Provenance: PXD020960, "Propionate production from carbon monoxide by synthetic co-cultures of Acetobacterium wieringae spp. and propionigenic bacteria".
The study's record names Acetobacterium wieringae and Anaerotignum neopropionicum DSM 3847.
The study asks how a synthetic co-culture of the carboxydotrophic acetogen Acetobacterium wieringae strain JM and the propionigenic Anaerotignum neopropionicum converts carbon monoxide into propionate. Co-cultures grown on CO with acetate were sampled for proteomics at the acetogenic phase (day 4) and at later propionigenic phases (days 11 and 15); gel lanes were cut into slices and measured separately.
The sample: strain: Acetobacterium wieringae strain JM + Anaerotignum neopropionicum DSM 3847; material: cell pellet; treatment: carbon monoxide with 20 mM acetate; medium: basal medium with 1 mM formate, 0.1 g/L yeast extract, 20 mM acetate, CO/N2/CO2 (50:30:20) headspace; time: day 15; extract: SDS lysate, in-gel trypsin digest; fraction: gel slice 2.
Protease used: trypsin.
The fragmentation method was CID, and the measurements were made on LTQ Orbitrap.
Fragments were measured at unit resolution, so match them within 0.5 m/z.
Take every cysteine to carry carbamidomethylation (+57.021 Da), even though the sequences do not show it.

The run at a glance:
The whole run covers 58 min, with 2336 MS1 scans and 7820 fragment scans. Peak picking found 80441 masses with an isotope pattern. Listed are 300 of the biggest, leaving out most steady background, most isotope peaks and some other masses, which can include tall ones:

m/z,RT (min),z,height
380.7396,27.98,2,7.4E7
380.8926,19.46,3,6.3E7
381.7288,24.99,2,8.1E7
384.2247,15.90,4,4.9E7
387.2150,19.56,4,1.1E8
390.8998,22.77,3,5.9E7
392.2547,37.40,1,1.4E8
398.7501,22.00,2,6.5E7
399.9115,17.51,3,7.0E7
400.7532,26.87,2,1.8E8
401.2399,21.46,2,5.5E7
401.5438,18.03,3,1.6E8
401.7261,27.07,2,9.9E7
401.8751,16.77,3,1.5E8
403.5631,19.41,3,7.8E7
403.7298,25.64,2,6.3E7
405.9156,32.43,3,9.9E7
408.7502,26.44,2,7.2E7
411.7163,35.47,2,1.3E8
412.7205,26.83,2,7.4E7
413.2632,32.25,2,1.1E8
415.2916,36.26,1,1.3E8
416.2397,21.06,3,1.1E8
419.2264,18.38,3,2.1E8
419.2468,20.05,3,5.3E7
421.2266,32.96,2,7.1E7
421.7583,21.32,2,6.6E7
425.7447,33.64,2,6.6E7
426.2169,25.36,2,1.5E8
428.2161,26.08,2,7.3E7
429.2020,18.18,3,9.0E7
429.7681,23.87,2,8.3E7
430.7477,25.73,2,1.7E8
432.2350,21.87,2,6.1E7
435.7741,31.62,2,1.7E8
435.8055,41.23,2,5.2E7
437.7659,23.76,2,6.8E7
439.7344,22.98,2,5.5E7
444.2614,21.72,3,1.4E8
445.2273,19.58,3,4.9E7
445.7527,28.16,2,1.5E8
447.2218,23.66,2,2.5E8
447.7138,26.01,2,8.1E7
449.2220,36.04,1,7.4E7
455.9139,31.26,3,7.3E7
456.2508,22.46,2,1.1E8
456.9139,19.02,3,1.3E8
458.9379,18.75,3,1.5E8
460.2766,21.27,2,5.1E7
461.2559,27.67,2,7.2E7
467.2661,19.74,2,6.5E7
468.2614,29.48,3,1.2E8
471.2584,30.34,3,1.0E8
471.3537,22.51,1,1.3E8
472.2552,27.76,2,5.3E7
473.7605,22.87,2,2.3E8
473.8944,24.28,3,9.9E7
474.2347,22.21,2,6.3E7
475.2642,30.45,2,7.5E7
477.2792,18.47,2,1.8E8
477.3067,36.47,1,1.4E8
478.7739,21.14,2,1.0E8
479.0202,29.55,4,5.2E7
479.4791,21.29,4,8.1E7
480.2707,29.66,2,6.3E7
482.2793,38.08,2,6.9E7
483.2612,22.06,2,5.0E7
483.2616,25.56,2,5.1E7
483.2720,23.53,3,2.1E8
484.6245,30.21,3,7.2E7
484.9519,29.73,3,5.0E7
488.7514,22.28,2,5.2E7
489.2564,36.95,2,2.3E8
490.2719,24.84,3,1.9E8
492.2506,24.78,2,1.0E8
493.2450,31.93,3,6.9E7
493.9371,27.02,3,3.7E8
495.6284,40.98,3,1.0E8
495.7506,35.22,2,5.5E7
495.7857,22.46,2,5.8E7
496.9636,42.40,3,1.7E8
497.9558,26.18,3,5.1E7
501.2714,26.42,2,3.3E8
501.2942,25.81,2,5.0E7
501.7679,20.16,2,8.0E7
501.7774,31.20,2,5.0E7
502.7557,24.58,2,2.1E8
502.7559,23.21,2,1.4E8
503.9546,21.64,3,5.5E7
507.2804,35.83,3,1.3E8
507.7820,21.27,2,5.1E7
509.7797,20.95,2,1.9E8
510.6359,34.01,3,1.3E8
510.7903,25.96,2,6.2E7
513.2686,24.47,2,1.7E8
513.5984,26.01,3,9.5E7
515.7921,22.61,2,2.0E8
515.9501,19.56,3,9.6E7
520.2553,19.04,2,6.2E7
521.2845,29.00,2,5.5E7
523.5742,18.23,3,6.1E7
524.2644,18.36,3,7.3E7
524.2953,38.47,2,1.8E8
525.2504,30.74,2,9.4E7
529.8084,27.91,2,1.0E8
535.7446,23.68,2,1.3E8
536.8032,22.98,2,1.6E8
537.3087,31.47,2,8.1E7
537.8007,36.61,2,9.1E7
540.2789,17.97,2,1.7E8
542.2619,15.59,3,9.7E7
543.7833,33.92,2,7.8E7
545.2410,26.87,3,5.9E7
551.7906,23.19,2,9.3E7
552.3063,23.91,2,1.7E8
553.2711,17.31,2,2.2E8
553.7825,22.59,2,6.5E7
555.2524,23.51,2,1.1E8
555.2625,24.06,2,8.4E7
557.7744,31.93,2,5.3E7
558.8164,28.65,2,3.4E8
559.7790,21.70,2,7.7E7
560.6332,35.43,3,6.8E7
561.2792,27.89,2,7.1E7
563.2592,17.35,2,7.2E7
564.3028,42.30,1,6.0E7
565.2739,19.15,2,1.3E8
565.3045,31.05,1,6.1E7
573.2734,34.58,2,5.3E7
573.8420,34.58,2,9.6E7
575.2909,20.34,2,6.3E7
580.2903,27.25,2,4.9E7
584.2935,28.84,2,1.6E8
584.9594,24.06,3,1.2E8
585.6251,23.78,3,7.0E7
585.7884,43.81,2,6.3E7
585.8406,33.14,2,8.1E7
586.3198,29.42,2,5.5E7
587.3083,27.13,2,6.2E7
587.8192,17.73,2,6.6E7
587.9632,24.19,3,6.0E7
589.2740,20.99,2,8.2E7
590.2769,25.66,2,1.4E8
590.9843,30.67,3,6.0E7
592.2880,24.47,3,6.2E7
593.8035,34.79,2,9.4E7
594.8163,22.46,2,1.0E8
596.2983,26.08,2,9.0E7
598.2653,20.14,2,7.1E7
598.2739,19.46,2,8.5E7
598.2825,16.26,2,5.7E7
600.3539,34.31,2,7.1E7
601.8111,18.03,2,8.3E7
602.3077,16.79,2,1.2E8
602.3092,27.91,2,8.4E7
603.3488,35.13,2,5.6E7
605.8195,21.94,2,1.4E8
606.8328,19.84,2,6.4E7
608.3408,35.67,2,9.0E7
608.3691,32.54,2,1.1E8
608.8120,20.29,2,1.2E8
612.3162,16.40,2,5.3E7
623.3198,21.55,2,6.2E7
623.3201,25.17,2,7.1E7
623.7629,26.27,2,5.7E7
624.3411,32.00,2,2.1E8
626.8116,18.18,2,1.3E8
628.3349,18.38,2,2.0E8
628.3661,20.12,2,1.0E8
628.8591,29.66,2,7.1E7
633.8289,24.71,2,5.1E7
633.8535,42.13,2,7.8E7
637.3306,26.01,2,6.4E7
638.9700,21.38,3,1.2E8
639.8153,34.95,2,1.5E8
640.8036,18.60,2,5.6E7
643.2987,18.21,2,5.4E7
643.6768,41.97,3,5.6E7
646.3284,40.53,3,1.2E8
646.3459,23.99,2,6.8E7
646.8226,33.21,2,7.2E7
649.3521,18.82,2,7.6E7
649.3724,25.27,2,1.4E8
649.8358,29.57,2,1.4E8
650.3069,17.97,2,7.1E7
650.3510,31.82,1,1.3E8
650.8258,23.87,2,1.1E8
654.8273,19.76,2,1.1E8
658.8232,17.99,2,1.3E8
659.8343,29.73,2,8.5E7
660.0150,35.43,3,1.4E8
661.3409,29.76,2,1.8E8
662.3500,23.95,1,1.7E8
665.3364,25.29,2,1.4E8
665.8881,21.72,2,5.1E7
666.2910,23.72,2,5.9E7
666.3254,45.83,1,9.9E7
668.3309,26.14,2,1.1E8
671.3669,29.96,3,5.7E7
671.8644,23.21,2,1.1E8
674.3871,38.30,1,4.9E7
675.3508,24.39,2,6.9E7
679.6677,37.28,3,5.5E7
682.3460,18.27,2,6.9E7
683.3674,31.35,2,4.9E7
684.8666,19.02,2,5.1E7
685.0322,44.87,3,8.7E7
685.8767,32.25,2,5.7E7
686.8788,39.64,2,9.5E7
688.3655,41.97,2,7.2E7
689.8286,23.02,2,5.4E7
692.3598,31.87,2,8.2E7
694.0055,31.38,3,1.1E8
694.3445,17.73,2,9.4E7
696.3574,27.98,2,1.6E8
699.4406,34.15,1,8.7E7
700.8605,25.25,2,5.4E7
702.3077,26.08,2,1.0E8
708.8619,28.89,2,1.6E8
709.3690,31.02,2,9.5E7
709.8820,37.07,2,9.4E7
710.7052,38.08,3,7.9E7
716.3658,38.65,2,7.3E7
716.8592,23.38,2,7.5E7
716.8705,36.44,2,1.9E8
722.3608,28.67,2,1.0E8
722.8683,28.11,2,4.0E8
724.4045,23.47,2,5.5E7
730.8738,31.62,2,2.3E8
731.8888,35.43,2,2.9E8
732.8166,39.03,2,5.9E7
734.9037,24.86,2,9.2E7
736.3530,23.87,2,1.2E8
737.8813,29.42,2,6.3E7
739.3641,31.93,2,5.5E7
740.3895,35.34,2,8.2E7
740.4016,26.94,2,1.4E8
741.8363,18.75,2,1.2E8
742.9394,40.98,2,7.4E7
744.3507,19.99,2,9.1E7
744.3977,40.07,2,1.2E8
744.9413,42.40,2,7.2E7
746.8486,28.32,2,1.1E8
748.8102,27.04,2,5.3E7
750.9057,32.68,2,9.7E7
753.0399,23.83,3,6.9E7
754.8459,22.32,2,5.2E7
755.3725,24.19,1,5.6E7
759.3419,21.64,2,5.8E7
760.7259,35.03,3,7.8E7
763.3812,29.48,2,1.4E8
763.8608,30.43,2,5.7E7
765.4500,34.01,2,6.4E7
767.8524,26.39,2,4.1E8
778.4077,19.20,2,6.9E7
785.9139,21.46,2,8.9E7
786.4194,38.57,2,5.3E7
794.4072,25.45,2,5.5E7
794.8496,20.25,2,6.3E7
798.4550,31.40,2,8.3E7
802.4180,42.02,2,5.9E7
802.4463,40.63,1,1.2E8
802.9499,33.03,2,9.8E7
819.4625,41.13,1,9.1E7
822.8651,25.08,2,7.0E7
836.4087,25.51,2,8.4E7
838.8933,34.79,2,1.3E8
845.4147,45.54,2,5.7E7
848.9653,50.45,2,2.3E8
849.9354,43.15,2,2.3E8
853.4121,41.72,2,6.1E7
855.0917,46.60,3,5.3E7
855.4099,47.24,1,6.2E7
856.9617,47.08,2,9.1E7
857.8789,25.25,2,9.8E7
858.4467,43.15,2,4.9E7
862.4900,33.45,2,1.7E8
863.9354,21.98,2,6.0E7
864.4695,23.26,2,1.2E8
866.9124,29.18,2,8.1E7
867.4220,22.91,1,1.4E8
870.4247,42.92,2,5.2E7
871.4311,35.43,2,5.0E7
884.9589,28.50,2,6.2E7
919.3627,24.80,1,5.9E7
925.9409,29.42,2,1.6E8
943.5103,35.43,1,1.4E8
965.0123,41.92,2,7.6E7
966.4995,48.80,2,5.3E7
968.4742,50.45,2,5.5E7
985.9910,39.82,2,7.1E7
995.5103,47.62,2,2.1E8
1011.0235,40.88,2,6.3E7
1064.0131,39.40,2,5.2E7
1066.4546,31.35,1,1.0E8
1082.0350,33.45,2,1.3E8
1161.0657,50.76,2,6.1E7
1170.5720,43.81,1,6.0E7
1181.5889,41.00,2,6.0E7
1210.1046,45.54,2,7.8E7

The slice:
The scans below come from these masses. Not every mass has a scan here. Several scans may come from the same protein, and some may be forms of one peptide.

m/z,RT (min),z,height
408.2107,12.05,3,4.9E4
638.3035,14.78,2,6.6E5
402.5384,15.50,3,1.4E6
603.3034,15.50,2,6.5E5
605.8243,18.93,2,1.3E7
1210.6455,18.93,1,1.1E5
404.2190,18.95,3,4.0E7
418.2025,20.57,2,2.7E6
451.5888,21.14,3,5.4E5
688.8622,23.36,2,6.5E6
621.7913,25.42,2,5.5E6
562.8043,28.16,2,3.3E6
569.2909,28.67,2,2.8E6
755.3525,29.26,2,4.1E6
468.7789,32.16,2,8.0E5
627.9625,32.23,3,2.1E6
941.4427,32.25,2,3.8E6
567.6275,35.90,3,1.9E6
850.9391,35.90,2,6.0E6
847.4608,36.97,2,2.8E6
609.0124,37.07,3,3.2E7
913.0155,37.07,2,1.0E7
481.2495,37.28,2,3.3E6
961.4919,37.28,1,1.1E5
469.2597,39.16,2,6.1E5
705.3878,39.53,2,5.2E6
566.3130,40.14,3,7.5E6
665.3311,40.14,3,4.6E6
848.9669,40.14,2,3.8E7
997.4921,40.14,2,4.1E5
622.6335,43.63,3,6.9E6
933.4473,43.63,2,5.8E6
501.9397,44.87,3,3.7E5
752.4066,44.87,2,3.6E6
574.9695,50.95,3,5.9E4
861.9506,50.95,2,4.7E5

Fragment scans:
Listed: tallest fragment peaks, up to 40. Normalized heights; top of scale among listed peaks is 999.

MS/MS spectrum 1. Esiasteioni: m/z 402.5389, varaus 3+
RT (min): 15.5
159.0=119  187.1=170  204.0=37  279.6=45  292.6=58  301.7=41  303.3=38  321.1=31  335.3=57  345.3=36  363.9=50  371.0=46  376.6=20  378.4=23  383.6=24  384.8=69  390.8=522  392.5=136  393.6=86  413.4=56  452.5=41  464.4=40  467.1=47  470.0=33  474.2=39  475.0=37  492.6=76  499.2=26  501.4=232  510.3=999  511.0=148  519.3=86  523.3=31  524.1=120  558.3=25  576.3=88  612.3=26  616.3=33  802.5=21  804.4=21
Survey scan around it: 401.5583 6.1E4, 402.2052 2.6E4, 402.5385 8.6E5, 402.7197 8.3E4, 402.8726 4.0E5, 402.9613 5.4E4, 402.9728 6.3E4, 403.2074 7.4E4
Possible sequences:
1. DASKDLGDTVGK (0.99)
Protein: Homoserine dehydrogenase (FXB42_04500, A0A5D0WTC0, Acetobacterium wieringae)
Identified fragments:
159.0=119(a2)  187.1=170(b2)  204.0=37(?)  279.6=45(?)  292.6=58(?)  301.7=41(?)  303.3=38(y3)  321.1=31(?)  335.3=57(?)  345.3=36(y7++)  363.9=50(?)  371.0=46(?)  376.6=20(?)  378.4=23(?)  383.6=24(?)  384.8=69(?)  390.8=522(?)  392.5=136(?)  393.6=86(?)  413.4=56(?)  452.5=41(b9++)  464.4=40(?)  467.1=47(y9++)  470.0=33(?)  474.2=39(?)  475.0=37(?)  492.6=76(?)  499.2=26(b5-H2O)  501.4=232(?)  510.3=999(y10++)  511.0=148(?)  519.3=86(y5)  523.3=31(?)  524.1=120(?)  558.3=25(?)  576.3=88(y6)  612.3=26(b6-H2O)  616.3=33(?)  802.5=21(b8)  804.4=21(y8)

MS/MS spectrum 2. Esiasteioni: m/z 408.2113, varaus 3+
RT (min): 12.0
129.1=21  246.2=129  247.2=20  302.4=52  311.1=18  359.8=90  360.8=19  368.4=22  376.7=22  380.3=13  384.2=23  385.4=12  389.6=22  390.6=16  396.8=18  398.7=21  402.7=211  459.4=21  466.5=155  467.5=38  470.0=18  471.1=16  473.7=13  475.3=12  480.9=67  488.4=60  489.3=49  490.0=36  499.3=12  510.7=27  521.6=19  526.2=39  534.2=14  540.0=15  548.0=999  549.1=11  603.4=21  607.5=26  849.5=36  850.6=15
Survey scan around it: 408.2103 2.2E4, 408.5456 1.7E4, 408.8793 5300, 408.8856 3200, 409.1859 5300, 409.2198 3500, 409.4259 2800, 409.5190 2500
Possible sequences: unassigned

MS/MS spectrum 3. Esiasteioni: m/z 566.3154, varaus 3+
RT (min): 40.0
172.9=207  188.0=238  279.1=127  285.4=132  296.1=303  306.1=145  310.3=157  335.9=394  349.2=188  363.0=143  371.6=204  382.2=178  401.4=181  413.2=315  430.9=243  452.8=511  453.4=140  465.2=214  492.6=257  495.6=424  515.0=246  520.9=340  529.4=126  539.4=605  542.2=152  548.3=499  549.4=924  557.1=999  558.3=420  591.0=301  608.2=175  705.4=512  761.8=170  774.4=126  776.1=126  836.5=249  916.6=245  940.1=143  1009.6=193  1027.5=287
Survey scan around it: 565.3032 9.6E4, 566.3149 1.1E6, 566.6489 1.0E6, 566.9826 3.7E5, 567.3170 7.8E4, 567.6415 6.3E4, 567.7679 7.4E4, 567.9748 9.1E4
Possible sequences:
1. LLDQAEAGDNIGVLLR (0.60)
Protein: Elongation factor Tu (tuf, A0A136WDQ3, Anaerotignum neopropionicum), if the peptide is right
Identified fragments:
172.9=207(?)  188.0=238(?)  279.1=127(y5++)  285.4=132(?)  296.1=303(?)  306.1=145(?)  310.3=157(?)  335.9=394(y6++ or b6++)  349.2=188(?)  363.0=143(?)  371.6=204(?)  382.2=178(?)  401.4=181(y3)  413.2=315(?)  430.9=243(?)  452.8=511(?)  453.4=140(?)  465.2=214(?)  492.6=257(?)  495.6=424(?)  515.0=246(?)  520.9=340(?)  529.4=126(?)  539.4=605(y5-H2O)  542.2=152(?)  548.3=499(?)  549.4=924(?)  557.1=999(y5)  558.3=420(?)  591.0=301(?)  608.2=175(?)  705.4=512(b14++)  761.8=170(b15++)  774.4=126(?)  776.1=126(?)  836.5=249(?)  916.6=245(?)  940.1=143(?)  1009.6=193(?)  1027.5=287(y10 or b10)

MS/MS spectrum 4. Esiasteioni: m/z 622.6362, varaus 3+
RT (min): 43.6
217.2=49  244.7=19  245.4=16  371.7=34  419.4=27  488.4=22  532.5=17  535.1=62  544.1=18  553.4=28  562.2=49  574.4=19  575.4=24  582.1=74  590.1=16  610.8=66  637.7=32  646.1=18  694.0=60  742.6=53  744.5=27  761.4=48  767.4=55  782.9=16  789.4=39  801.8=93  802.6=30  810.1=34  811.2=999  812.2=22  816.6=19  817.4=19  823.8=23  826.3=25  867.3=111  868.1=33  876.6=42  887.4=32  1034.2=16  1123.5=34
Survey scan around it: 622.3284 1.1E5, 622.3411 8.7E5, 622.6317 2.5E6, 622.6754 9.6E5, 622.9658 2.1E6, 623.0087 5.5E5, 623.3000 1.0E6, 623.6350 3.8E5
Possible sequences:
1. TLNNLMEAFAGESQANR (0.90)
Protein: Nigerythrin (ngr, A0A1F2PHY6, Acetobacterium wieringae)
Identified fragments:
217.2=49(?)  244.7=19(?)  245.4=16(?)  371.7=34(?)  419.4=27(?)  488.4=22(y4)  532.5=17(?)  535.1=62(?)  544.1=18(?)  553.4=28(b10++)  562.2=49(?)  574.4=19(?)  575.4=24(y5)  582.1=74(?)  590.1=16(?)  610.8=66(?)  637.7=32(?)  646.1=18(?)  694.0=60(?)  742.6=53(?)  744.5=27(?)  761.4=48(y7)  767.4=55(?)  782.9=16(?)  789.4=39(b15++)  801.8=93(?)  802.6=30(?)  810.1=34(?)  811.2=999(?)  812.2=22(?)  816.6=19(?)  817.4=19(?)  823.8=23(?)  826.3=25(y15++)  867.3=111(?)  868.1=33(?)  876.6=42(?)  887.4=32(b8)  1034.2=16(?)  1123.5=34(?)

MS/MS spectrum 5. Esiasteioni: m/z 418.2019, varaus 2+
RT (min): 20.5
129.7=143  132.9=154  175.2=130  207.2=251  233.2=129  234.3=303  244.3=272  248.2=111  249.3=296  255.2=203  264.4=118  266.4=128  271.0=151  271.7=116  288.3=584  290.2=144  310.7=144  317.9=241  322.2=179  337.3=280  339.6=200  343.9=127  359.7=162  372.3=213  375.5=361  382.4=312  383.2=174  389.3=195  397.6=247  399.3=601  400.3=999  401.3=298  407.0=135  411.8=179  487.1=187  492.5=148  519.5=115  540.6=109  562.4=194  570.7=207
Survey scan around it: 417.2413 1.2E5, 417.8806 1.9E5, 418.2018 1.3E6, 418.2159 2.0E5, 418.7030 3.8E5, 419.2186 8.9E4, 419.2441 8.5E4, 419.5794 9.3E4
Possible sequences: none found

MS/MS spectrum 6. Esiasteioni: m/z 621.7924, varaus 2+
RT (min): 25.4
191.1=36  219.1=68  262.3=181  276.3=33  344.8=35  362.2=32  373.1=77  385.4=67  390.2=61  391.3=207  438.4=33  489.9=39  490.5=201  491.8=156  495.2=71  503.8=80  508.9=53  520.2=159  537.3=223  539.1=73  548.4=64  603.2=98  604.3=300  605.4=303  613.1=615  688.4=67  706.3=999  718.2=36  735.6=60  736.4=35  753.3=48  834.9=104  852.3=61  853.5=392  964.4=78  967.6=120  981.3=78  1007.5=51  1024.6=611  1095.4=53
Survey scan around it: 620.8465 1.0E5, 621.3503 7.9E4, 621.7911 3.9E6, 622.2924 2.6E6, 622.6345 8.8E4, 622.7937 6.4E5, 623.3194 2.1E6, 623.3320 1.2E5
Possible sequences:
1. FAGNFTDVESR (0.99)
Protein: Homoserine dehydrogenase (FXB42_04500, A0A5D0WTC0, Acetobacterium wieringae)
Identified fragments:
191.1=36(a2)  219.1=68(b2)  262.3=181(y2)  276.3=33(b3)  344.8=35(y6-H2O++)  362.2=32(?)  373.1=77(?)  385.4=67(?)  390.2=61(b4)  391.3=207(y3)  438.4=33(?)  489.9=39(?)  490.5=201(y4)  491.8=156(?)  495.2=71(?)  503.8=80(y9-H2O++)  508.9=53(?)  520.2=159(b5-NH3)  537.3=223(b5)  539.1=73(?)  548.4=64(y10++)  603.2=98(?)  604.3=300(?)  605.4=303(y5)  613.1=615(prec-H2O++)  688.4=67(y6-H2O)  706.3=999(y6)  718.2=36(?)  735.6=60(?)  736.4=35(?)  753.3=48(b7)  834.9=104(?)  852.3=61(b8)  853.5=392(y7)  964.4=78(?)  967.6=120(y8)  981.3=78(?)  1007.5=51(y9-NH3)  1024.6=611(y9)  1095.4=53(?)

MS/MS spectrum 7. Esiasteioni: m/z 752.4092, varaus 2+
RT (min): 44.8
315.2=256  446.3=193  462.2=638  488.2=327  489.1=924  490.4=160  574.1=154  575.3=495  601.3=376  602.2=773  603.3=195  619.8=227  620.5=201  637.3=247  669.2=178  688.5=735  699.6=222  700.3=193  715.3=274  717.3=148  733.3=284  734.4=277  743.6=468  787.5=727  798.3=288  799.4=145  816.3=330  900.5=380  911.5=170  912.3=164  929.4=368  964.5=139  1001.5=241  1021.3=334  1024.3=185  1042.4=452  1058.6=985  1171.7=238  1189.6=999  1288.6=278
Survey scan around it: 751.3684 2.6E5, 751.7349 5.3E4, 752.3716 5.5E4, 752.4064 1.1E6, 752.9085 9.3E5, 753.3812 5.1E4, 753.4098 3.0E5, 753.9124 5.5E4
Possible sequences:
1. TNVMGTLVLLDEAK (0.99)
Protein: dTDP-glucose 4,6-dehydratase (rfbB, A0A5D0WV44, Acetobacterium wieringae)
Identified fragments:
315.2=256(b3)  446.3=193(b4)  462.2=638(y4)  488.2=327(?)  489.1=924(?)  490.4=160(?)  574.1=154(?)  575.3=495(y5)  601.3=376(?)  602.2=773(?)  603.3=195(?)  619.8=227(?)  620.5=201(?)  637.3=247(?)  669.2=178(?)  688.5=735(y6)  699.6=222(?)  700.3=193(?)  715.3=274(?)  717.3=148(b7)  733.3=284(?)  734.4=277(?)  743.6=468(prec-H2O++)  787.5=727(y7)  798.3=288(b8-H2O)  799.4=145(?)  816.3=330(b8)  900.5=380(y8)  911.5=170(b9-H2O)  912.3=164(?)  929.4=368(b9)  964.5=139(?)  1001.5=241(y9)  1021.3=334(?)  1024.3=185(?)  1042.4=452(b10)  1058.6=985(y10)  1171.7=238(y11-H2O)  1189.6=999(y11)  1288.6=278(y12)

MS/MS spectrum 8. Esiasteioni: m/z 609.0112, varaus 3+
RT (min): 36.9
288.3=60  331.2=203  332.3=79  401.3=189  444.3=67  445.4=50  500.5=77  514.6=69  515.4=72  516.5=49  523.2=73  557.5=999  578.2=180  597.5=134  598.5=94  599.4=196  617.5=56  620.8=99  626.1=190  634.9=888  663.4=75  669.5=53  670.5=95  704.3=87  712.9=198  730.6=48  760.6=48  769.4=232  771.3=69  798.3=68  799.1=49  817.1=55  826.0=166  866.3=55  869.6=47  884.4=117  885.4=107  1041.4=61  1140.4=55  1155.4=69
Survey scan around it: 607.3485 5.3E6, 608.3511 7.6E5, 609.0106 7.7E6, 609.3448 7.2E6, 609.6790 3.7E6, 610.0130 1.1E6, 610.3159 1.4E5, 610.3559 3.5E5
Possible sequences:
1. KLLDQAEAGDNIGVLLR (0.99)
Protein: Elongation factor Tu (tuf, A0A136WDQ3, Anaerotignum neopropionicum)
Identified fragments:
288.3=60(y2)  331.2=203(?)  332.3=79(?)  401.3=189(y3)  444.3=67(?)  445.4=50(?)  500.5=77(y4)  514.6=69(y10++)  515.4=72(?)  516.5=49(?)  523.2=73(?)  557.5=999(y5)  578.2=180(b11++)  597.5=134(?)  598.5=94(?)  599.4=196(?)  617.5=56(?)  620.8=99(?)  626.1=190(b12-H2O++)  634.9=888(b12++)  663.4=75(b13++)  669.5=53(b6)  670.5=95(y6)  704.3=87(b14-H2O++ or b14-NH3++)  712.9=198(b14++)  730.6=48(?)  760.6=48(b15-H2O++)  769.4=232(b15++)  771.3=69(?)  798.3=68(?)  799.1=49(?)  817.1=55(b16-H2O++)  826.0=166(b16++)  866.3=55(?)  869.6=47(b8)  884.4=117(?)  885.4=107(?)  1041.4=61(b10)  1140.4=55(?)  1155.4=69(?)

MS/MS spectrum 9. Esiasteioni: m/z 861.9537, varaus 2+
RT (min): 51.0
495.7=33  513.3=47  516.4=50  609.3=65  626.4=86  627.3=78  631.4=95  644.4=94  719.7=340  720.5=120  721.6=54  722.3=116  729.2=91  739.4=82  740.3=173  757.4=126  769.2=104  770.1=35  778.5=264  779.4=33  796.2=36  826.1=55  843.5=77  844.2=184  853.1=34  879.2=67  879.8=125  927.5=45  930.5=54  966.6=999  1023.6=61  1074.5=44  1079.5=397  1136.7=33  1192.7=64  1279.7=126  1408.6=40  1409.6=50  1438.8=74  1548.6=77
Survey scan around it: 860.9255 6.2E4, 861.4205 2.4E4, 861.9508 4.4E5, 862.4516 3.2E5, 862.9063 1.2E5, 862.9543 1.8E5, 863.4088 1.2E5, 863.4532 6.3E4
Possible sequences:
1. ISNESLISTFDEVLR (0.99)
Protein: Toxic anion resistance protein (LNN31_12895, A0ABY6HCK4, Acetobacterium wieringae)
Identified fragments:
495.7=33(?)  513.3=47(b5-H2O)  516.4=50(y4)  609.3=65(?)  626.4=86(b6-H2O)  627.3=78(?)  631.4=95(y5)  644.4=94(b6)  719.7=340(?)  720.5=120(?)  721.6=54(?)  722.3=116(?)  729.2=91(?)  739.4=82(b7-H2O)  740.3=173(b7-NH3)  757.4=126(b7)  769.2=104(?)  770.1=35(?)  778.5=264(y6)  779.4=33(y6 13C)  796.2=36(?)  826.1=55(?)  843.5=77(?)  844.2=184(?)  853.1=34(prec-H2O++)  879.2=67(?)  879.8=125(?)  927.5=45(b9-H2O)  930.5=54(?)  966.6=999(y8)  1023.6=61(?)  1074.5=44(b10-H2O)  1079.5=397(y9)  1136.7=33(?)  1192.7=64(y10)  1279.7=126(y11)  1408.6=40(y12)  1409.6=50(?)  1438.8=74(?)  1548.6=77(?)

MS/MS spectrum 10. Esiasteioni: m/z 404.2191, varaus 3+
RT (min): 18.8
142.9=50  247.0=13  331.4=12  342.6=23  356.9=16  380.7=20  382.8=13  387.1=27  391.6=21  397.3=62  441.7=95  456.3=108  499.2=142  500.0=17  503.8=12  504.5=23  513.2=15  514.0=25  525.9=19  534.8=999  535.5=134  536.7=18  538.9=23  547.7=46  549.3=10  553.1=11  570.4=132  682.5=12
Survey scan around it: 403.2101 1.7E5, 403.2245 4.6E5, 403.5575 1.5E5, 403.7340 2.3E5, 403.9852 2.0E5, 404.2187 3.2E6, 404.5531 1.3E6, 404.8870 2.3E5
Possible sequences:
1. AAADAETLHALK (0.99)
Protein: Nigerythrin (ngr, A0A1F2PHY6, Acetobacterium wieringae)
Identified fragments:
142.9=50(b2)  247.0=13(?)  331.4=12(?)  342.6=23(?)  356.9=16(?)  380.7=20(?)  382.8=13(?)  387.1=27(?)  391.6=21(?)  397.3=62(y7-H2O++)  441.7=95(y8++)  456.3=108(?)  499.2=142(y9++)  500.0=17(?)  503.8=12(?)  504.5=23(?)  513.2=15(?)  514.0=25(?)  525.9=19(?)  534.8=999(y10++)  535.5=134(?)  536.7=18(?)  538.9=23(?)  547.7=46(?)  549.3=10(?)  553.1=11(?)  570.4=132(y11++)  682.5=12(y6)

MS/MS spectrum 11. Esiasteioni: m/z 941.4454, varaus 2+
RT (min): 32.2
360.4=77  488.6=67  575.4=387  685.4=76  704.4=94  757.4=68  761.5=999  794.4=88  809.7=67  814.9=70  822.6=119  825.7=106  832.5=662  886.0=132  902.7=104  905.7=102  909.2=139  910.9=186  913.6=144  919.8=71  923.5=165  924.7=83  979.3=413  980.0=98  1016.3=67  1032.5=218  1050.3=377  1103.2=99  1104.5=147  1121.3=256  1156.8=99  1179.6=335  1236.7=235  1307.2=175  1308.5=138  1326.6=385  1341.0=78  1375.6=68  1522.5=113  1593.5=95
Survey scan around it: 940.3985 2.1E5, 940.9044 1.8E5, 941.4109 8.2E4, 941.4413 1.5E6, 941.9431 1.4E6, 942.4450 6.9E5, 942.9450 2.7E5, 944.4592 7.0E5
Possible sequences:
1. TLNNLM[+15.9949]EAFAGESQANR (0.99)
Protein: Nigerythrin (ngr, A0A1F2PHY6, Acetobacterium wieringae)
Identified fragments:
360.4=77(y3)  488.6=67(?)  575.4=387(y5)  685.4=76(b6-H2O)  704.4=94(y6)  757.4=68(?)  761.5=999(y7)  794.4=88(?)  809.7=67(?)  814.9=70(?)  822.6=119(?)  825.7=106(?)  832.5=662(y8 or b7)  886.0=132(?)  902.7=104(?)  905.7=102(?)  909.2=139(?)  910.9=186(?)  913.6=144(?)  919.8=71(?)  923.5=165(?)  924.7=83(?)  979.3=413(y9)  980.0=98(?)  1016.3=67(?)  1032.5=218(b9-H2O or y10-H2O)  1050.3=377(y10)  1103.2=99(?)  1104.5=147(b10-NH3)  1121.3=256(b10)  1156.8=99(?)  1179.6=335(y11)  1236.7=235(?)  1307.2=175(?)  1308.5=138(y12-H2O)  1326.6=385(y12)  1341.0=78(?)  1375.6=68(?)  1522.5=113(b14)  1593.5=95(b15)

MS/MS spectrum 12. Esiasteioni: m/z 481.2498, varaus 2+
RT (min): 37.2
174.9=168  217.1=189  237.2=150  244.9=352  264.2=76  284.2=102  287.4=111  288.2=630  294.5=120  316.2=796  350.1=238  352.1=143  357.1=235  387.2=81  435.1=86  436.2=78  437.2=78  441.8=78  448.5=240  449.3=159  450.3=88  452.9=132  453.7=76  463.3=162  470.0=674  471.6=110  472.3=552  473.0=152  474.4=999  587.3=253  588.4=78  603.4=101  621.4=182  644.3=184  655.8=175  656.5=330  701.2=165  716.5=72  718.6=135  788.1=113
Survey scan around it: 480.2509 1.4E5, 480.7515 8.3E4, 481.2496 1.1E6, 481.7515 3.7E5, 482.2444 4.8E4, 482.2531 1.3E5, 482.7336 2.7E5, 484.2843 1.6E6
Possible sequences:
1. ENMLWLR (0.90)
Protein: Aldehyde-alcohol dehydrogenase (adhE, A0A136WFY6, Anaerotignum neopropionicum)
Identified fragments:
174.9=168(y1)  217.1=189(?)  237.2=150(?)  244.9=352(?)  264.2=76(?)  284.2=102(?)  287.4=111(?)  288.2=630(y2)  294.5=120(y4++)  316.2=796(?)  350.1=238(?)  352.1=143(?)  357.1=235(b3-H2O)  387.2=81(?)  435.1=86(?)  436.2=78(?)  437.2=78(?)  441.8=78(?)  448.5=240(?)  449.3=159(?)  450.3=88(?)  452.9=132(?)  453.7=76(?)  463.3=162(?)  470.0=674(?)  471.6=110(?)  472.3=552(prec-H2O++)  473.0=152(?)  474.4=999(y3)  587.3=253(y4)  588.4=78(y4 13C)  603.4=101(?)  621.4=182(?)  644.3=184(?)  655.8=175(?)  656.5=330(?)  701.2=165(?)  716.5=72(?)  718.6=135(y5)  788.1=113(?)

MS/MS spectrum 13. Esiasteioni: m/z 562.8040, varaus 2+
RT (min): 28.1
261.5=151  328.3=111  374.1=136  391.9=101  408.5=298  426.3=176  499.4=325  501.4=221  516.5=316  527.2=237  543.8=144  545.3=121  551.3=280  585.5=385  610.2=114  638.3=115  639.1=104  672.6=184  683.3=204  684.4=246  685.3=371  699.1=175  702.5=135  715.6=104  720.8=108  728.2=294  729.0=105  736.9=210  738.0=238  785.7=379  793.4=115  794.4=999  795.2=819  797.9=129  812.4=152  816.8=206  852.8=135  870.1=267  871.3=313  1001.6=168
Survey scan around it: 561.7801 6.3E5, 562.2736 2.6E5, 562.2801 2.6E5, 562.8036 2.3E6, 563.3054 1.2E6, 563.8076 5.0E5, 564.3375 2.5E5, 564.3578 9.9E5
Possible sequences:
1. KVVVTGVEM[+15.9949]F (0.98)
Protein: Elongation factor Tu (tuf, A0A136WDQ3, Anaerotignum neopropionicum)
Identified fragments:
261.5=151(?)  328.3=111(?)  374.1=136(?)  391.9=101(?)  408.5=298(?)  426.3=176(b4)  499.4=325(?)  501.4=221(?)  516.5=316(?)  527.2=237(b5)  543.8=144(?)  545.3=121(?)  551.3=280(?)  585.5=385(?)  610.2=114(?)  638.3=115(?)  639.1=104(?)  672.6=184(?)  683.3=204(b7)  684.4=246(?)  685.3=371(?)  699.1=175(y6)  702.5=135(?)  715.6=104(?)  720.8=108(?)  728.2=294(?)  729.0=105(?)  736.9=210(?)  738.0=238(?)  785.7=379(?)  793.4=115(?)  794.4=999(b8-H2O)  795.2=819(?)  797.9=129(?)  812.4=152(b8)  816.8=206(?)  852.8=135(?)  870.1=267(?)  871.3=313(?)  1001.6=168(?)

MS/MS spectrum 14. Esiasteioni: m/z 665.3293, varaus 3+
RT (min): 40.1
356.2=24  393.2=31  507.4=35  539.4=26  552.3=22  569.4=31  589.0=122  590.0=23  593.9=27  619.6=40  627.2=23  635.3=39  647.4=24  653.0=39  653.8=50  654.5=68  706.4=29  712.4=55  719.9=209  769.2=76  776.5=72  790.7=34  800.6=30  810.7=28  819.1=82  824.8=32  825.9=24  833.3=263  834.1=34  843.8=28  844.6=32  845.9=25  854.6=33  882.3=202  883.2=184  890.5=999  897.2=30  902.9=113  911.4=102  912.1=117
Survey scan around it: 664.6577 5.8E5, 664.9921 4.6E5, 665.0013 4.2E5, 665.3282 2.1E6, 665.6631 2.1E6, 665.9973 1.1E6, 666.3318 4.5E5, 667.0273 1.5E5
Possible sequences:
1. TLNNLMEAFAGESQANRK (0.90)
Protein: Nigerythrin (ngr, A0A1F2PHY6, Acetobacterium wieringae)
Identified fragments:
356.2=24(?)  393.2=31(?)  507.4=35(?)  539.4=26(?)  552.3=22(?)  569.4=31(?)  589.0=122(?)  590.0=23(?)  593.9=27(?)  619.6=40(?)  627.2=23(?)  635.3=39(?)  647.4=24(?)  653.0=39(?)  653.8=50(?)  654.5=68(y12++)  706.4=29(?)  712.4=55(?)  719.9=209(y13++)  769.2=76(?)  776.5=72(y14++)  790.7=34(?)  800.6=30(?)  810.7=28(?)  819.1=82(?)  824.8=32(?)  825.9=24(?)  833.3=263(y15++)  834.1=34(?)  843.8=28(?)  844.6=32(?)  845.9=25(?)  854.6=33(?)  882.3=202(?)  883.2=184(?)  890.5=999(y16++)  897.2=30(?)  902.9=113(?)  911.4=102(?)  912.1=117(?)

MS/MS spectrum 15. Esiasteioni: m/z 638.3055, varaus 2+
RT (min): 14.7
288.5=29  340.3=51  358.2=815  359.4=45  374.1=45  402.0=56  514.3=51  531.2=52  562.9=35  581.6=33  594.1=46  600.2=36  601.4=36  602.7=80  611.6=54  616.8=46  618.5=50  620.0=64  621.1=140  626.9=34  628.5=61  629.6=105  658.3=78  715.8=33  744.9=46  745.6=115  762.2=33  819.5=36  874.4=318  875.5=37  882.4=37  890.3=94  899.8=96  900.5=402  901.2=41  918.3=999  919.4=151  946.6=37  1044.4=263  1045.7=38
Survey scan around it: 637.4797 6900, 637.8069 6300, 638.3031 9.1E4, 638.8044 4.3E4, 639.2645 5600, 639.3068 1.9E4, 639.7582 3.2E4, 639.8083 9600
Possible sequences:
1. ACGIESGSGVPNK (0.99)
Protein: Large ribosomal subunit protein uL11 (rplK, A0A136WBT7, Anaerotignum neopropionicum)
Identified fragments:
288.5=29(?)  340.3=51(y3-H2O)  358.2=815(y3)  359.4=45(?)  374.1=45(a4)  402.0=56(b4)  514.3=51(y5)  531.2=52(b5)  562.9=35(?)  581.6=33(?)  594.1=46(?)  600.2=36(b6-H2O)  601.4=36(?)  602.7=80(y12++)  611.6=54(?)  616.8=46(?)  618.5=50(?)  620.0=64(?)  621.1=140(?)  626.9=34(?)  628.5=61(?)  629.6=105(prec-H2O++)  658.3=78(y7)  715.8=33(?)  744.9=46(?)  745.6=115(y8)  762.2=33(b8)  819.5=36(b9)  874.4=318(y9)  875.5=37(y9 13C)  882.4=37(?)  890.3=94(a10)  899.8=96(?)  900.5=402(b10-H2O)  901.2=41(?)  918.3=999(b10)  919.4=151(b10 13C)  946.6=37(?)  1044.4=263(y11)  1045.7=38(?)

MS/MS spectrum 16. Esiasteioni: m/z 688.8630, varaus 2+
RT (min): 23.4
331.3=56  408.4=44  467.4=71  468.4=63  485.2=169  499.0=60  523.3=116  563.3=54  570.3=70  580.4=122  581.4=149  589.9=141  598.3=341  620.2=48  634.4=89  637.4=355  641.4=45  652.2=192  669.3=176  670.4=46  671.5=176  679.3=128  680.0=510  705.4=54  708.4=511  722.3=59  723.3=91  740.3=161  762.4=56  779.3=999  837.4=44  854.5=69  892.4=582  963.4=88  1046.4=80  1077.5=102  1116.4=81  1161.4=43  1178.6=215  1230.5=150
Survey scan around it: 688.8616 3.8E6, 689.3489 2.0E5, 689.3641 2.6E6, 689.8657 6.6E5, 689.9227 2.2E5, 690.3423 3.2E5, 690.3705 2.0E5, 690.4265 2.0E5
Possible sequences:
1. VVTNAIAANDFNK (0.99)
Protein: Homoserine dehydrogenase (FXB42_04500, A0A5D0WTC0, Acetobacterium wieringae)
Identified fragments:
331.3=56(?)  408.4=44(y3)  467.4=71(b5-H2O)  468.4=63(?)  485.2=169(b5)  499.0=60(?)  523.3=116(y4)  563.3=54(?)  570.3=70(a6)  580.4=122(b6-H2O)  581.4=149(b6-NH3)  589.9=141(y11++)  598.3=341(b6)  620.2=48(y5-NH3)  634.4=89(?)  637.4=355(y5)  641.4=45(a7)  652.2=192(?)  669.3=176(b7)  670.4=46(b7 13C)  671.5=176(?)  679.3=128(?)  680.0=510(prec-H2O++)  705.4=54(?)  708.4=511(y6)  722.3=59(b8-H2O)  723.3=91(b8-NH3)  740.3=161(b8)  762.4=56(y7-NH3)  779.3=999(y7)  837.4=44(b9-NH3)  854.5=69(b9)  892.4=582(y8)  963.4=88(y9)  1046.4=80(?)  1077.5=102(y10)  1116.4=81(b11)  1161.4=43(y11-NH3)  1178.6=215(y11)  1230.5=150(b12)

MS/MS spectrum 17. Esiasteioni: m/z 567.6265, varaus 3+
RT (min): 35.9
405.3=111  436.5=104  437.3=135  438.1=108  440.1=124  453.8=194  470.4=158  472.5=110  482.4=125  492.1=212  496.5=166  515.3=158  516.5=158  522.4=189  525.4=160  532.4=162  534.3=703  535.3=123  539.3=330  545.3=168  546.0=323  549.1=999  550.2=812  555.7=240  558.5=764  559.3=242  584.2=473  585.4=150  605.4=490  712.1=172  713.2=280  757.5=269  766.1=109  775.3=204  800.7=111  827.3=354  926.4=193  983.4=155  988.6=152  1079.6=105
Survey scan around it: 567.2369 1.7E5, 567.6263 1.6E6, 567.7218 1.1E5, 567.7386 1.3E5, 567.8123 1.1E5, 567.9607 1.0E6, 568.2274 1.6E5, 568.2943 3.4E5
Possible sequences:
1. VQEEVEIVGLAEETR (0.99)
Protein: Elongation factor Tu (tuf, A0A136WDQ3, Anaerotignum neopropionicum)
Identified fragments:
405.3=111(y3 or b7-H2O++)  436.5=104(?)  437.3=135(?)  438.1=108(?)  440.1=124(?)  453.8=194(?)  470.4=158(?)  472.5=110(?)  482.4=125(?)  492.1=212(b9++)  496.5=166(?)  515.3=158(?)  516.5=158(?)  522.4=189(?)  525.4=160(?)  532.4=162(?)  534.3=703(y4)  535.3=123(y4 13C)  539.3=330(?)  545.3=168(?)  546.0=323(?)  549.1=999(b10++)  550.2=812(?)  555.7=240(?)  558.5=764(y10++)  559.3=242(?)  584.2=473(b11++)  585.4=150(?)  605.4=490(y5)  712.1=172(?)  713.2=280(b13++)  757.5=269(?)  766.1=109(?)  775.3=204(y7)  800.7=111(?)  827.3=354(b7)  926.4=193(b8)  983.4=155(b9)  988.6=152(?)  1079.6=105(?)

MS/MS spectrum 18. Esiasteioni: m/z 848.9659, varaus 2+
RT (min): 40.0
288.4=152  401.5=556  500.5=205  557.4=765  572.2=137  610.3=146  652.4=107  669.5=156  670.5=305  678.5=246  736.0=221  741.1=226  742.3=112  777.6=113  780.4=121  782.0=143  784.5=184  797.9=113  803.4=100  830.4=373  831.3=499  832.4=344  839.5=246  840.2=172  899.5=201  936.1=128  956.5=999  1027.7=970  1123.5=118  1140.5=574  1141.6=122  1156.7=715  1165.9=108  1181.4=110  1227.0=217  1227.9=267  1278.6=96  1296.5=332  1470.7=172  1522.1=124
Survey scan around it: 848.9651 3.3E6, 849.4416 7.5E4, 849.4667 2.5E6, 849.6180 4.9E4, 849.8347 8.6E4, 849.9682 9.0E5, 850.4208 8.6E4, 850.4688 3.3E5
Compared with scan 8, this peptide measures about 128.09 Da lighter. Recurring here: scan 8's y2, y3, y4, y5 and y6.
Possible sequences:
1. LLDQAEAGDNIGVLLR (0.99)
Protein: Elongation factor Tu (tuf, A0A136WDQ3, Anaerotignum neopropionicum)
Identified fragments:
288.4=152(y2)  401.5=556(y3)  500.5=205(y4)  557.4=765(y5)  572.2=137(?)  610.3=146(?)  652.4=107(b6-H2O or y6-H2O)  669.5=156(y13-H2O++)  670.5=305(y6)  678.5=246(y13++)  736.0=221(y14++)  741.1=226(?)  742.3=112(?)  777.6=113(?)  780.4=121(b8-H2O)  782.0=143(?)  784.5=184(y7)  797.9=113(?)  803.4=100(?)  830.4=373(?)  831.3=499(?)  832.4=344(?)  839.5=246(?)  840.2=172(prec-H2O++)  899.5=201(y8)  936.1=128(?)  956.5=999(y9)  1027.7=970(y10)  1123.5=118(b11-NH3)  1140.5=574(b11)  1141.6=122(b11 13C)  1156.7=715(y11)  1165.9=108(?)  1181.4=110(?)  1227.0=217(?)  1227.9=267(y12)  1278.6=96(b13-H2O)  1296.5=332(b13)  1470.7=172(y14)  1522.1=124(?)

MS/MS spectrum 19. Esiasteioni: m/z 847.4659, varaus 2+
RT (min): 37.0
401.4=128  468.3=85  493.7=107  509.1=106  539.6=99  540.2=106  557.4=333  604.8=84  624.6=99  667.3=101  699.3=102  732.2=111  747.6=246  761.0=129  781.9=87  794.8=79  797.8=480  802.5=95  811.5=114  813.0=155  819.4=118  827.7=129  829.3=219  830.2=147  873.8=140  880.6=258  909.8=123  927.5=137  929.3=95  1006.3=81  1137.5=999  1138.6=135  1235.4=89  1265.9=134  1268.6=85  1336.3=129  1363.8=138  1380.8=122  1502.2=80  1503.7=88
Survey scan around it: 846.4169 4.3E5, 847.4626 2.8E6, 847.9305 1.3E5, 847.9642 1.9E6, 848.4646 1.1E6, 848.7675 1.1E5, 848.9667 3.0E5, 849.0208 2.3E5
Possible sequences: unidentified

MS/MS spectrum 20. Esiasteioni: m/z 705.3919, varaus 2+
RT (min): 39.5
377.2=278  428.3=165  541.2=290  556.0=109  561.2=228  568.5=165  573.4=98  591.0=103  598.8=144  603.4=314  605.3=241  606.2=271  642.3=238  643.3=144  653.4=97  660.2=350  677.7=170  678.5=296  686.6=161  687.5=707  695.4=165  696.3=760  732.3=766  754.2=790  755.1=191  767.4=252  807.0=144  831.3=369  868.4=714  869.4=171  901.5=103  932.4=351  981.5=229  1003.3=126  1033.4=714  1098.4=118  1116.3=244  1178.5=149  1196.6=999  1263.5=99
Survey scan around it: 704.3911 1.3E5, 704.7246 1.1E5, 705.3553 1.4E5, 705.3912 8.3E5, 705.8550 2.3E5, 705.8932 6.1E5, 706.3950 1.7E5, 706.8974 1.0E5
Possible sequences:
1. NVYTTVEPVLFK (0.99)
Protein: Homoserine dehydrogenase (FXB42_04500, A0A5D0WTC0, Acetobacterium wieringae)
Identified fragments:
377.2=278(b3)  428.3=165(?)  541.2=290(?)  556.0=109(?)  561.2=228(b5-H2O)  568.5=165(?)  573.4=98(?)  591.0=103(?)  598.8=144(y10++)  603.4=314(y5)  605.3=241(?)  606.2=271(?)  642.3=238(?)  643.3=144(?)  653.4=97(?)  660.2=350(b6-H2O)  677.7=170(?)  678.5=296(b6)  686.6=161(?)  687.5=707(?)  695.4=165(?)  696.3=760(prec-H2O++)  732.3=766(y6)  754.2=790(?)  755.1=191(?)  767.4=252(?)  807.0=144(?)  831.3=369(y7)  868.4=714(?)  869.4=171(?)  901.5=103(?)  932.4=351(y8)  981.5=229(?)  1003.3=126(b9)  1033.4=714(y9)  1098.4=118(b10-H2O)  1116.3=244(b10)  1178.5=149(y10-H2O)  1196.6=999(y10)  1263.5=99(b11)

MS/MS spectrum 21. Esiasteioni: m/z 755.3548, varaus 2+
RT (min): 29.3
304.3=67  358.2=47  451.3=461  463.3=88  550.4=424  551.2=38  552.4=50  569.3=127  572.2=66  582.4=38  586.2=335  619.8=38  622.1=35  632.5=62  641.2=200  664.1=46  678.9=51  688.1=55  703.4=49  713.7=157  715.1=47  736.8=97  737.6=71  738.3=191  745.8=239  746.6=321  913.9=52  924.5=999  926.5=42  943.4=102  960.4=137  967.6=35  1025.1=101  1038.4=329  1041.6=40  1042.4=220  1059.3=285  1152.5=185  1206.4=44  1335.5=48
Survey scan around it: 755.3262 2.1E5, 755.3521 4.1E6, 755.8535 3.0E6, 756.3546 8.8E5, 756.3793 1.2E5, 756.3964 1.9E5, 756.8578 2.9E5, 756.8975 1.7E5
Possible sequences:
1. DIENNPNYVFER (0.99)
Protein: dTDP-glucose 4,6-dehydratase (rfbB, A0A5D0WV44, Acetobacterium wieringae)
Identified fragments:
304.3=67(y2)  358.2=47(b3)  451.3=461(y3)  463.3=88(?)  550.4=424(y4)  551.2=38(y4 13C)  552.4=50(?)  569.3=127(b5-NH3)  572.2=66(?)  582.4=38(?)  586.2=335(b5)  619.8=38(?)  622.1=35(?)  632.5=62(y10-H2O++)  641.2=200(y10++)  664.1=46(?)  678.9=51(?)  688.1=55(?)  703.4=49(?)  713.7=157(?)  715.1=47(?)  736.8=97(?)  737.6=71(?)  738.3=191(?)  745.8=239(?)  746.6=321(prec-H2O++)  913.9=52(?)  924.5=999(y7)  926.5=42(?)  943.4=102(b8-NH3)  960.4=137(b8)  967.6=35(?)  1025.1=101(?)  1038.4=329(y8)  1041.6=40(b9-H2O)  1042.4=220(b9-NH3)  1059.3=285(b9)  1152.5=185(y9)  1206.4=44(?)  1335.5=48(b11)

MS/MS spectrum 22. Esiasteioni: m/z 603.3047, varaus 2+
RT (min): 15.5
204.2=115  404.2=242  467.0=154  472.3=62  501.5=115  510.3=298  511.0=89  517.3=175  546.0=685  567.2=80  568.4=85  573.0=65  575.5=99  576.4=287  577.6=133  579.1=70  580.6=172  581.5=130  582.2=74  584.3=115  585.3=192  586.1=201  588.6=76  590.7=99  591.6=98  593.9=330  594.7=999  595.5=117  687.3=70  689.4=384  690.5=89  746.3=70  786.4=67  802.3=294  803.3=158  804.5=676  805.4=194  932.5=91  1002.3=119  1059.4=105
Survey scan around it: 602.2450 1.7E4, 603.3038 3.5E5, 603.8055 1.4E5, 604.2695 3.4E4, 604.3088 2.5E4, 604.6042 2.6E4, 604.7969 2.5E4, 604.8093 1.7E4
Same neutral mass as scan 1, at another charge and at about the same time. The peaks in common include that scan's b8, y6, y8, y9++ and y10++.
Possible sequences:
1. DASKDLGDTVGK (0.99)
Protein: Homoserine dehydrogenase (FXB42_04500, A0A5D0WTC0, Acetobacterium wieringae)
Identified fragments:
204.2=115(y2)  404.2=242(y4)  467.0=154(y9++)  472.3=62(?)  501.5=115(?)  510.3=298(y10++)  511.0=89(?)  517.3=175(b5)  546.0=685(y11++)  567.2=80(?)  568.4=85(?)  573.0=65(?)  575.5=99(?)  576.4=287(y6)  577.6=133(y6 13C)  579.1=70(?)  580.6=172(?)  581.5=130(?)  582.2=74(?)  584.3=115(?)  585.3=192(?)  586.1=201(?)  588.6=76(?)  590.7=99(?)  591.6=98(?)  593.9=330(?)  594.7=999(prec-H2O++)  595.5=117(?)  687.3=70(b7)  689.4=384(y7)  690.5=89(y7 13C)  746.3=70(?)  786.4=67(y8-H2O)  802.3=294(b8)  803.3=158(b8 13C)  804.5=676(y8)  805.4=194(y8 13C)  932.5=91(y9)  1002.3=119(b10)  1059.4=105(b11)

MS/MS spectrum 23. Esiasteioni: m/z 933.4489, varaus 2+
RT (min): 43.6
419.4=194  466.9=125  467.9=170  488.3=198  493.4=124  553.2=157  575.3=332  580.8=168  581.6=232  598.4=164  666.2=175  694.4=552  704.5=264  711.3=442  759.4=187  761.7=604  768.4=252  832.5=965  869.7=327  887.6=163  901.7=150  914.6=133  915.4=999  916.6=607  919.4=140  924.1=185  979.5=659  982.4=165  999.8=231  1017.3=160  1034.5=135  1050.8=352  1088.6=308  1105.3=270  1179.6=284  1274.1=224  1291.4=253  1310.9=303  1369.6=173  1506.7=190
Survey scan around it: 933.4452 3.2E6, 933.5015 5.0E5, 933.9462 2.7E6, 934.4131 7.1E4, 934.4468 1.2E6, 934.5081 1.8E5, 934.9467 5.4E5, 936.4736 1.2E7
The same neutral mass as scan 4, in a different charge state and at about the same time. The peaks in common include scan 4's b8, y4, y5 and y7.
Possible sequences:
1. TLNNLMEAFAGESQANR (0.99)
Protein: Nigerythrin (ngr, A0A1F2PHY6, Acetobacterium wieringae)
Identified fragments:
419.4=194(?)  466.9=125(?)  467.9=170(?)  488.3=198(y4)  493.4=124(?)  553.2=157(?)  575.3=332(y5)  580.8=168(?)  581.6=232(y11-H2O++)  598.4=164(?)  666.2=175(?)  694.4=552(?)  704.5=264(y6)  711.3=442(?)  759.4=187(?)  761.7=604(y7)  768.4=252(?)  832.5=965(y8)  869.7=327(?)  887.6=163(b8)  901.7=150(?)  914.6=133(?)  915.4=999(?)  916.6=607(?)  919.4=140(?)  924.1=185(?)  979.5=659(y9)  982.4=165(?)  999.8=231(?)  1017.3=160(?)  1034.5=135(b9)  1050.8=352(y10)  1088.6=308(b10-NH3)  1105.3=270(?)  1179.6=284(y11)  1274.1=224(?)  1291.4=253(b12)  1310.9=303(y12)  1369.6=173(?)  1506.7=190(b14)

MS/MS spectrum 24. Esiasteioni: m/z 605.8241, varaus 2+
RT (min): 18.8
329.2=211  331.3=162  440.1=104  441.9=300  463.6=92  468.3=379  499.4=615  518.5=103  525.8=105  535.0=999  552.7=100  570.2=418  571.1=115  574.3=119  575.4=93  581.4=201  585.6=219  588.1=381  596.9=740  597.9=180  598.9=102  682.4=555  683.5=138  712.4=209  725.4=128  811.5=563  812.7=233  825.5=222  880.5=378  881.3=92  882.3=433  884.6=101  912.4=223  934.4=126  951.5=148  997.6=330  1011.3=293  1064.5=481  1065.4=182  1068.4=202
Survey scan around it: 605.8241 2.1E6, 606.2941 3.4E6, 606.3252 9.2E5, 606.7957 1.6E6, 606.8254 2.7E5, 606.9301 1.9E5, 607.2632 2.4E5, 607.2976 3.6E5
The same neutral mass as scan 10, at another charge and at about the same time. Shared peaks include that scan's y6, y8++, y9++, y10++ and y11++.
Possible sequences:
1. AAADAETLHALK (0.99)
Protein: Nigerythrin (ngr, A0A1F2PHY6, Acetobacterium wieringae)
Identified fragments:
329.2=211(b4)  331.3=162(y3)  440.1=104(?)  441.9=300(y8++)  463.6=92(?)  468.3=379(y4)  499.4=615(y9++)  518.5=103(?)  525.8=105(?)  535.0=999(y10++)  552.7=100(?)  570.2=418(y11++)  571.1=115(?)  574.3=119(?)  575.4=93(?)  581.4=201(y5)  585.6=219(?)  588.1=381(?)  596.9=740(prec-H2O++)  597.9=180(?)  598.9=102(?)  682.4=555(y6)  683.5=138(y6 13C)  712.4=209(?)  725.4=128(b8-H2O)  811.5=563(y7)  812.7=233(y7 13C)  825.5=222(?)  880.5=378(b9)  881.3=92(b9 13C)  882.3=433(y8)  884.6=101(?)  912.4=223(?)  934.4=126(?)  951.5=148(b10)  997.6=330(y9)  1011.3=293(?)  1064.5=481(b11)  1065.4=182(b11 13C)  1068.4=202(y10)

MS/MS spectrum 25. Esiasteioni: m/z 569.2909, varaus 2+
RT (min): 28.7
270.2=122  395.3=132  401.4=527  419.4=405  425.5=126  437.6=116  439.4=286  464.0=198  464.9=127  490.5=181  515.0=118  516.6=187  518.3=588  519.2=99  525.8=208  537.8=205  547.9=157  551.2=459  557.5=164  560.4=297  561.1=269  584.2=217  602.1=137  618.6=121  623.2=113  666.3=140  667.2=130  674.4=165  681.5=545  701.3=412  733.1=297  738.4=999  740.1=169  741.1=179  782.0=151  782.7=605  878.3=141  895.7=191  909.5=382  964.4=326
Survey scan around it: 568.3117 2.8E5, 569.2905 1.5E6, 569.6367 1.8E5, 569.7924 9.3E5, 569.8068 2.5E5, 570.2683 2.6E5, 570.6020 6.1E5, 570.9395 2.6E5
Possible sequences:
1. ELITYVEDR (0.99)
Protein: dTDP-glucose 4,6-dehydratase (rfbB, A0A5D0WV44, Acetobacterium wieringae)
Identified fragments:
270.2=122(?)  395.3=132(?)  401.4=527(?)  419.4=405(y3)  425.5=126(?)  437.6=116(?)  439.4=286(b4-H2O or y7-H2O++)  464.0=198(?)  464.9=127(?)  490.5=181(?)  515.0=118(?)  516.6=187(?)  518.3=588(y4)  519.2=99(y4 13C)  525.8=208(?)  537.8=205(?)  547.9=157(?)  551.2=459(?)  557.5=164(?)  560.4=297(prec-H2O++)  561.1=269(?)  584.2=217(?)  602.1=137(?)  618.6=121(?)  623.2=113(?)  666.3=140(?)  667.2=130(?)  674.4=165(?)  681.5=545(y5)  701.3=412(?)  733.1=297(?)  738.4=999(?)  740.1=169(?)  741.1=179(?)  782.0=151(?)  782.7=605(y6)  878.3=141(?)  895.7=191(y7)  909.5=382(?)  964.4=326(?)

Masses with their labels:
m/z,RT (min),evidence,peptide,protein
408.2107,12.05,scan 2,unlabelled,-
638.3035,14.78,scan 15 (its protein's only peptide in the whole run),ACGIESGSGVPNK,rplK (rests on one peptide)
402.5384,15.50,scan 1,DASKDLGDTVGK,Homoserine dehydrogenase (A0A5D0WTC0)
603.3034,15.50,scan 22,DASKDLGDTVGK,Homoserine dehydrogenase (A0A5D0WTC0)
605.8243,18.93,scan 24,AAADAETLHALK,ngr
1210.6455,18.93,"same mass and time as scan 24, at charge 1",AAADAETLHALK,ngr
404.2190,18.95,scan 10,AAADAETLHALK,ngr
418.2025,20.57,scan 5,unlabelled,-
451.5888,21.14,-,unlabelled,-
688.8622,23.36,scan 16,VVTNAIAANDFNK,Homoserine dehydrogenase (A0A5D0WTC0)
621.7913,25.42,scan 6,FAGNFTDVESR,Homoserine dehydrogenase (A0A5D0WTC0)
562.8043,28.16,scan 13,KVVVTGVEM[+15.9949]F,tuf
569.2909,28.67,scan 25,ELITYVEDR,rfbB
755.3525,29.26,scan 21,DIENNPNYVFER,rfbB
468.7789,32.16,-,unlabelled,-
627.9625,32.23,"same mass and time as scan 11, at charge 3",TLNNLM[+15.9949]EAFAGESQANR,ngr
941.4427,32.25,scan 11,TLNNLM[+15.9949]EAFAGESQANR,ngr
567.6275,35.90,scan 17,VQEEVEIVGLAEETR,tuf
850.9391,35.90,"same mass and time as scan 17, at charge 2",VQEEVEIVGLAEETR,tuf
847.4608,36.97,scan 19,unlabelled,-
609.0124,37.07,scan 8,KLLDQAEAGDNIGVLLR,tuf
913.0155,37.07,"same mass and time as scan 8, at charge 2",KLLDQAEAGDNIGVLLR,tuf
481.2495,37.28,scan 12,ENMLWLR,adhE
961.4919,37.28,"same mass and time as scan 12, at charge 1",ENMLWLR,adhE
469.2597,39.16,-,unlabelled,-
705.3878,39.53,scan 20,NVYTTVEPVLFK,Homoserine dehydrogenase (A0A5D0WTC0)
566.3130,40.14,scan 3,LLDQAEAGDNIGVLLR (uncertain),"tuf, if the peptide is right"
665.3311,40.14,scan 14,TLNNLMEAFAGESQANRK,ngr
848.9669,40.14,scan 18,LLDQAEAGDNIGVLLR,tuf
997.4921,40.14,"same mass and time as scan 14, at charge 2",TLNNLMEAFAGESQANRK,ngr
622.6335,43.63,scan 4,TLNNLMEAFAGESQANR,ngr
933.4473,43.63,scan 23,TLNNLMEAFAGESQANR,ngr
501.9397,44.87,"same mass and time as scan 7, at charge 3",TNVMGTLVLLDEAK,rfbB
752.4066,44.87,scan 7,TNVMGTLVLLDEAK,rfbB
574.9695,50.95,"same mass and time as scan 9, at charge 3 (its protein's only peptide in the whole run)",ISNESLISTFDEVLR,Toxic anion resistance protein (A0ABY6HCK4) (rests on one peptide)
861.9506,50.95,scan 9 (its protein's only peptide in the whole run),ISNESLISTFDEVLR,Toxic anion resistance protein (A0ABY6HCK4) (rests on one peptide)

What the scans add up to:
- Scans 1, 6, 16, 20 and 22: 4 peptides of Homoserine dehydrogenase (FXB42_04500, A0A5D0WTC0, Acetobacterium wieringae). These scans cover residues 26-36, 49-60, 259-270 and 386-398 of its 417 residues.
- Scans 4, 10, 11, 14, 23 and 24: 3 peptides of Nigerythrin (ngr, A0A1F2PHY6, Acetobacterium wieringae). These scans cover residues 6-23 and 45-56 of its 164 residues.
- Scans 7, 21 and 25: 3 peptides of dTDP-glucose 4,6-dehydratase (rfbB, A0A5D0WV44, Acetobacterium wieringae). These scans cover residues 47-58, 101-114 and 296-304 of its 367 residues.
- Scans 8, 13, 17 and 18: 4 peptides of Elongation factor Tu (tuf, A0A136WDQ3, Anaerotignum neopropionicum). These scans cover residues 241-265 and 267-283 of its 397 residues. Scan 3 may belong here too.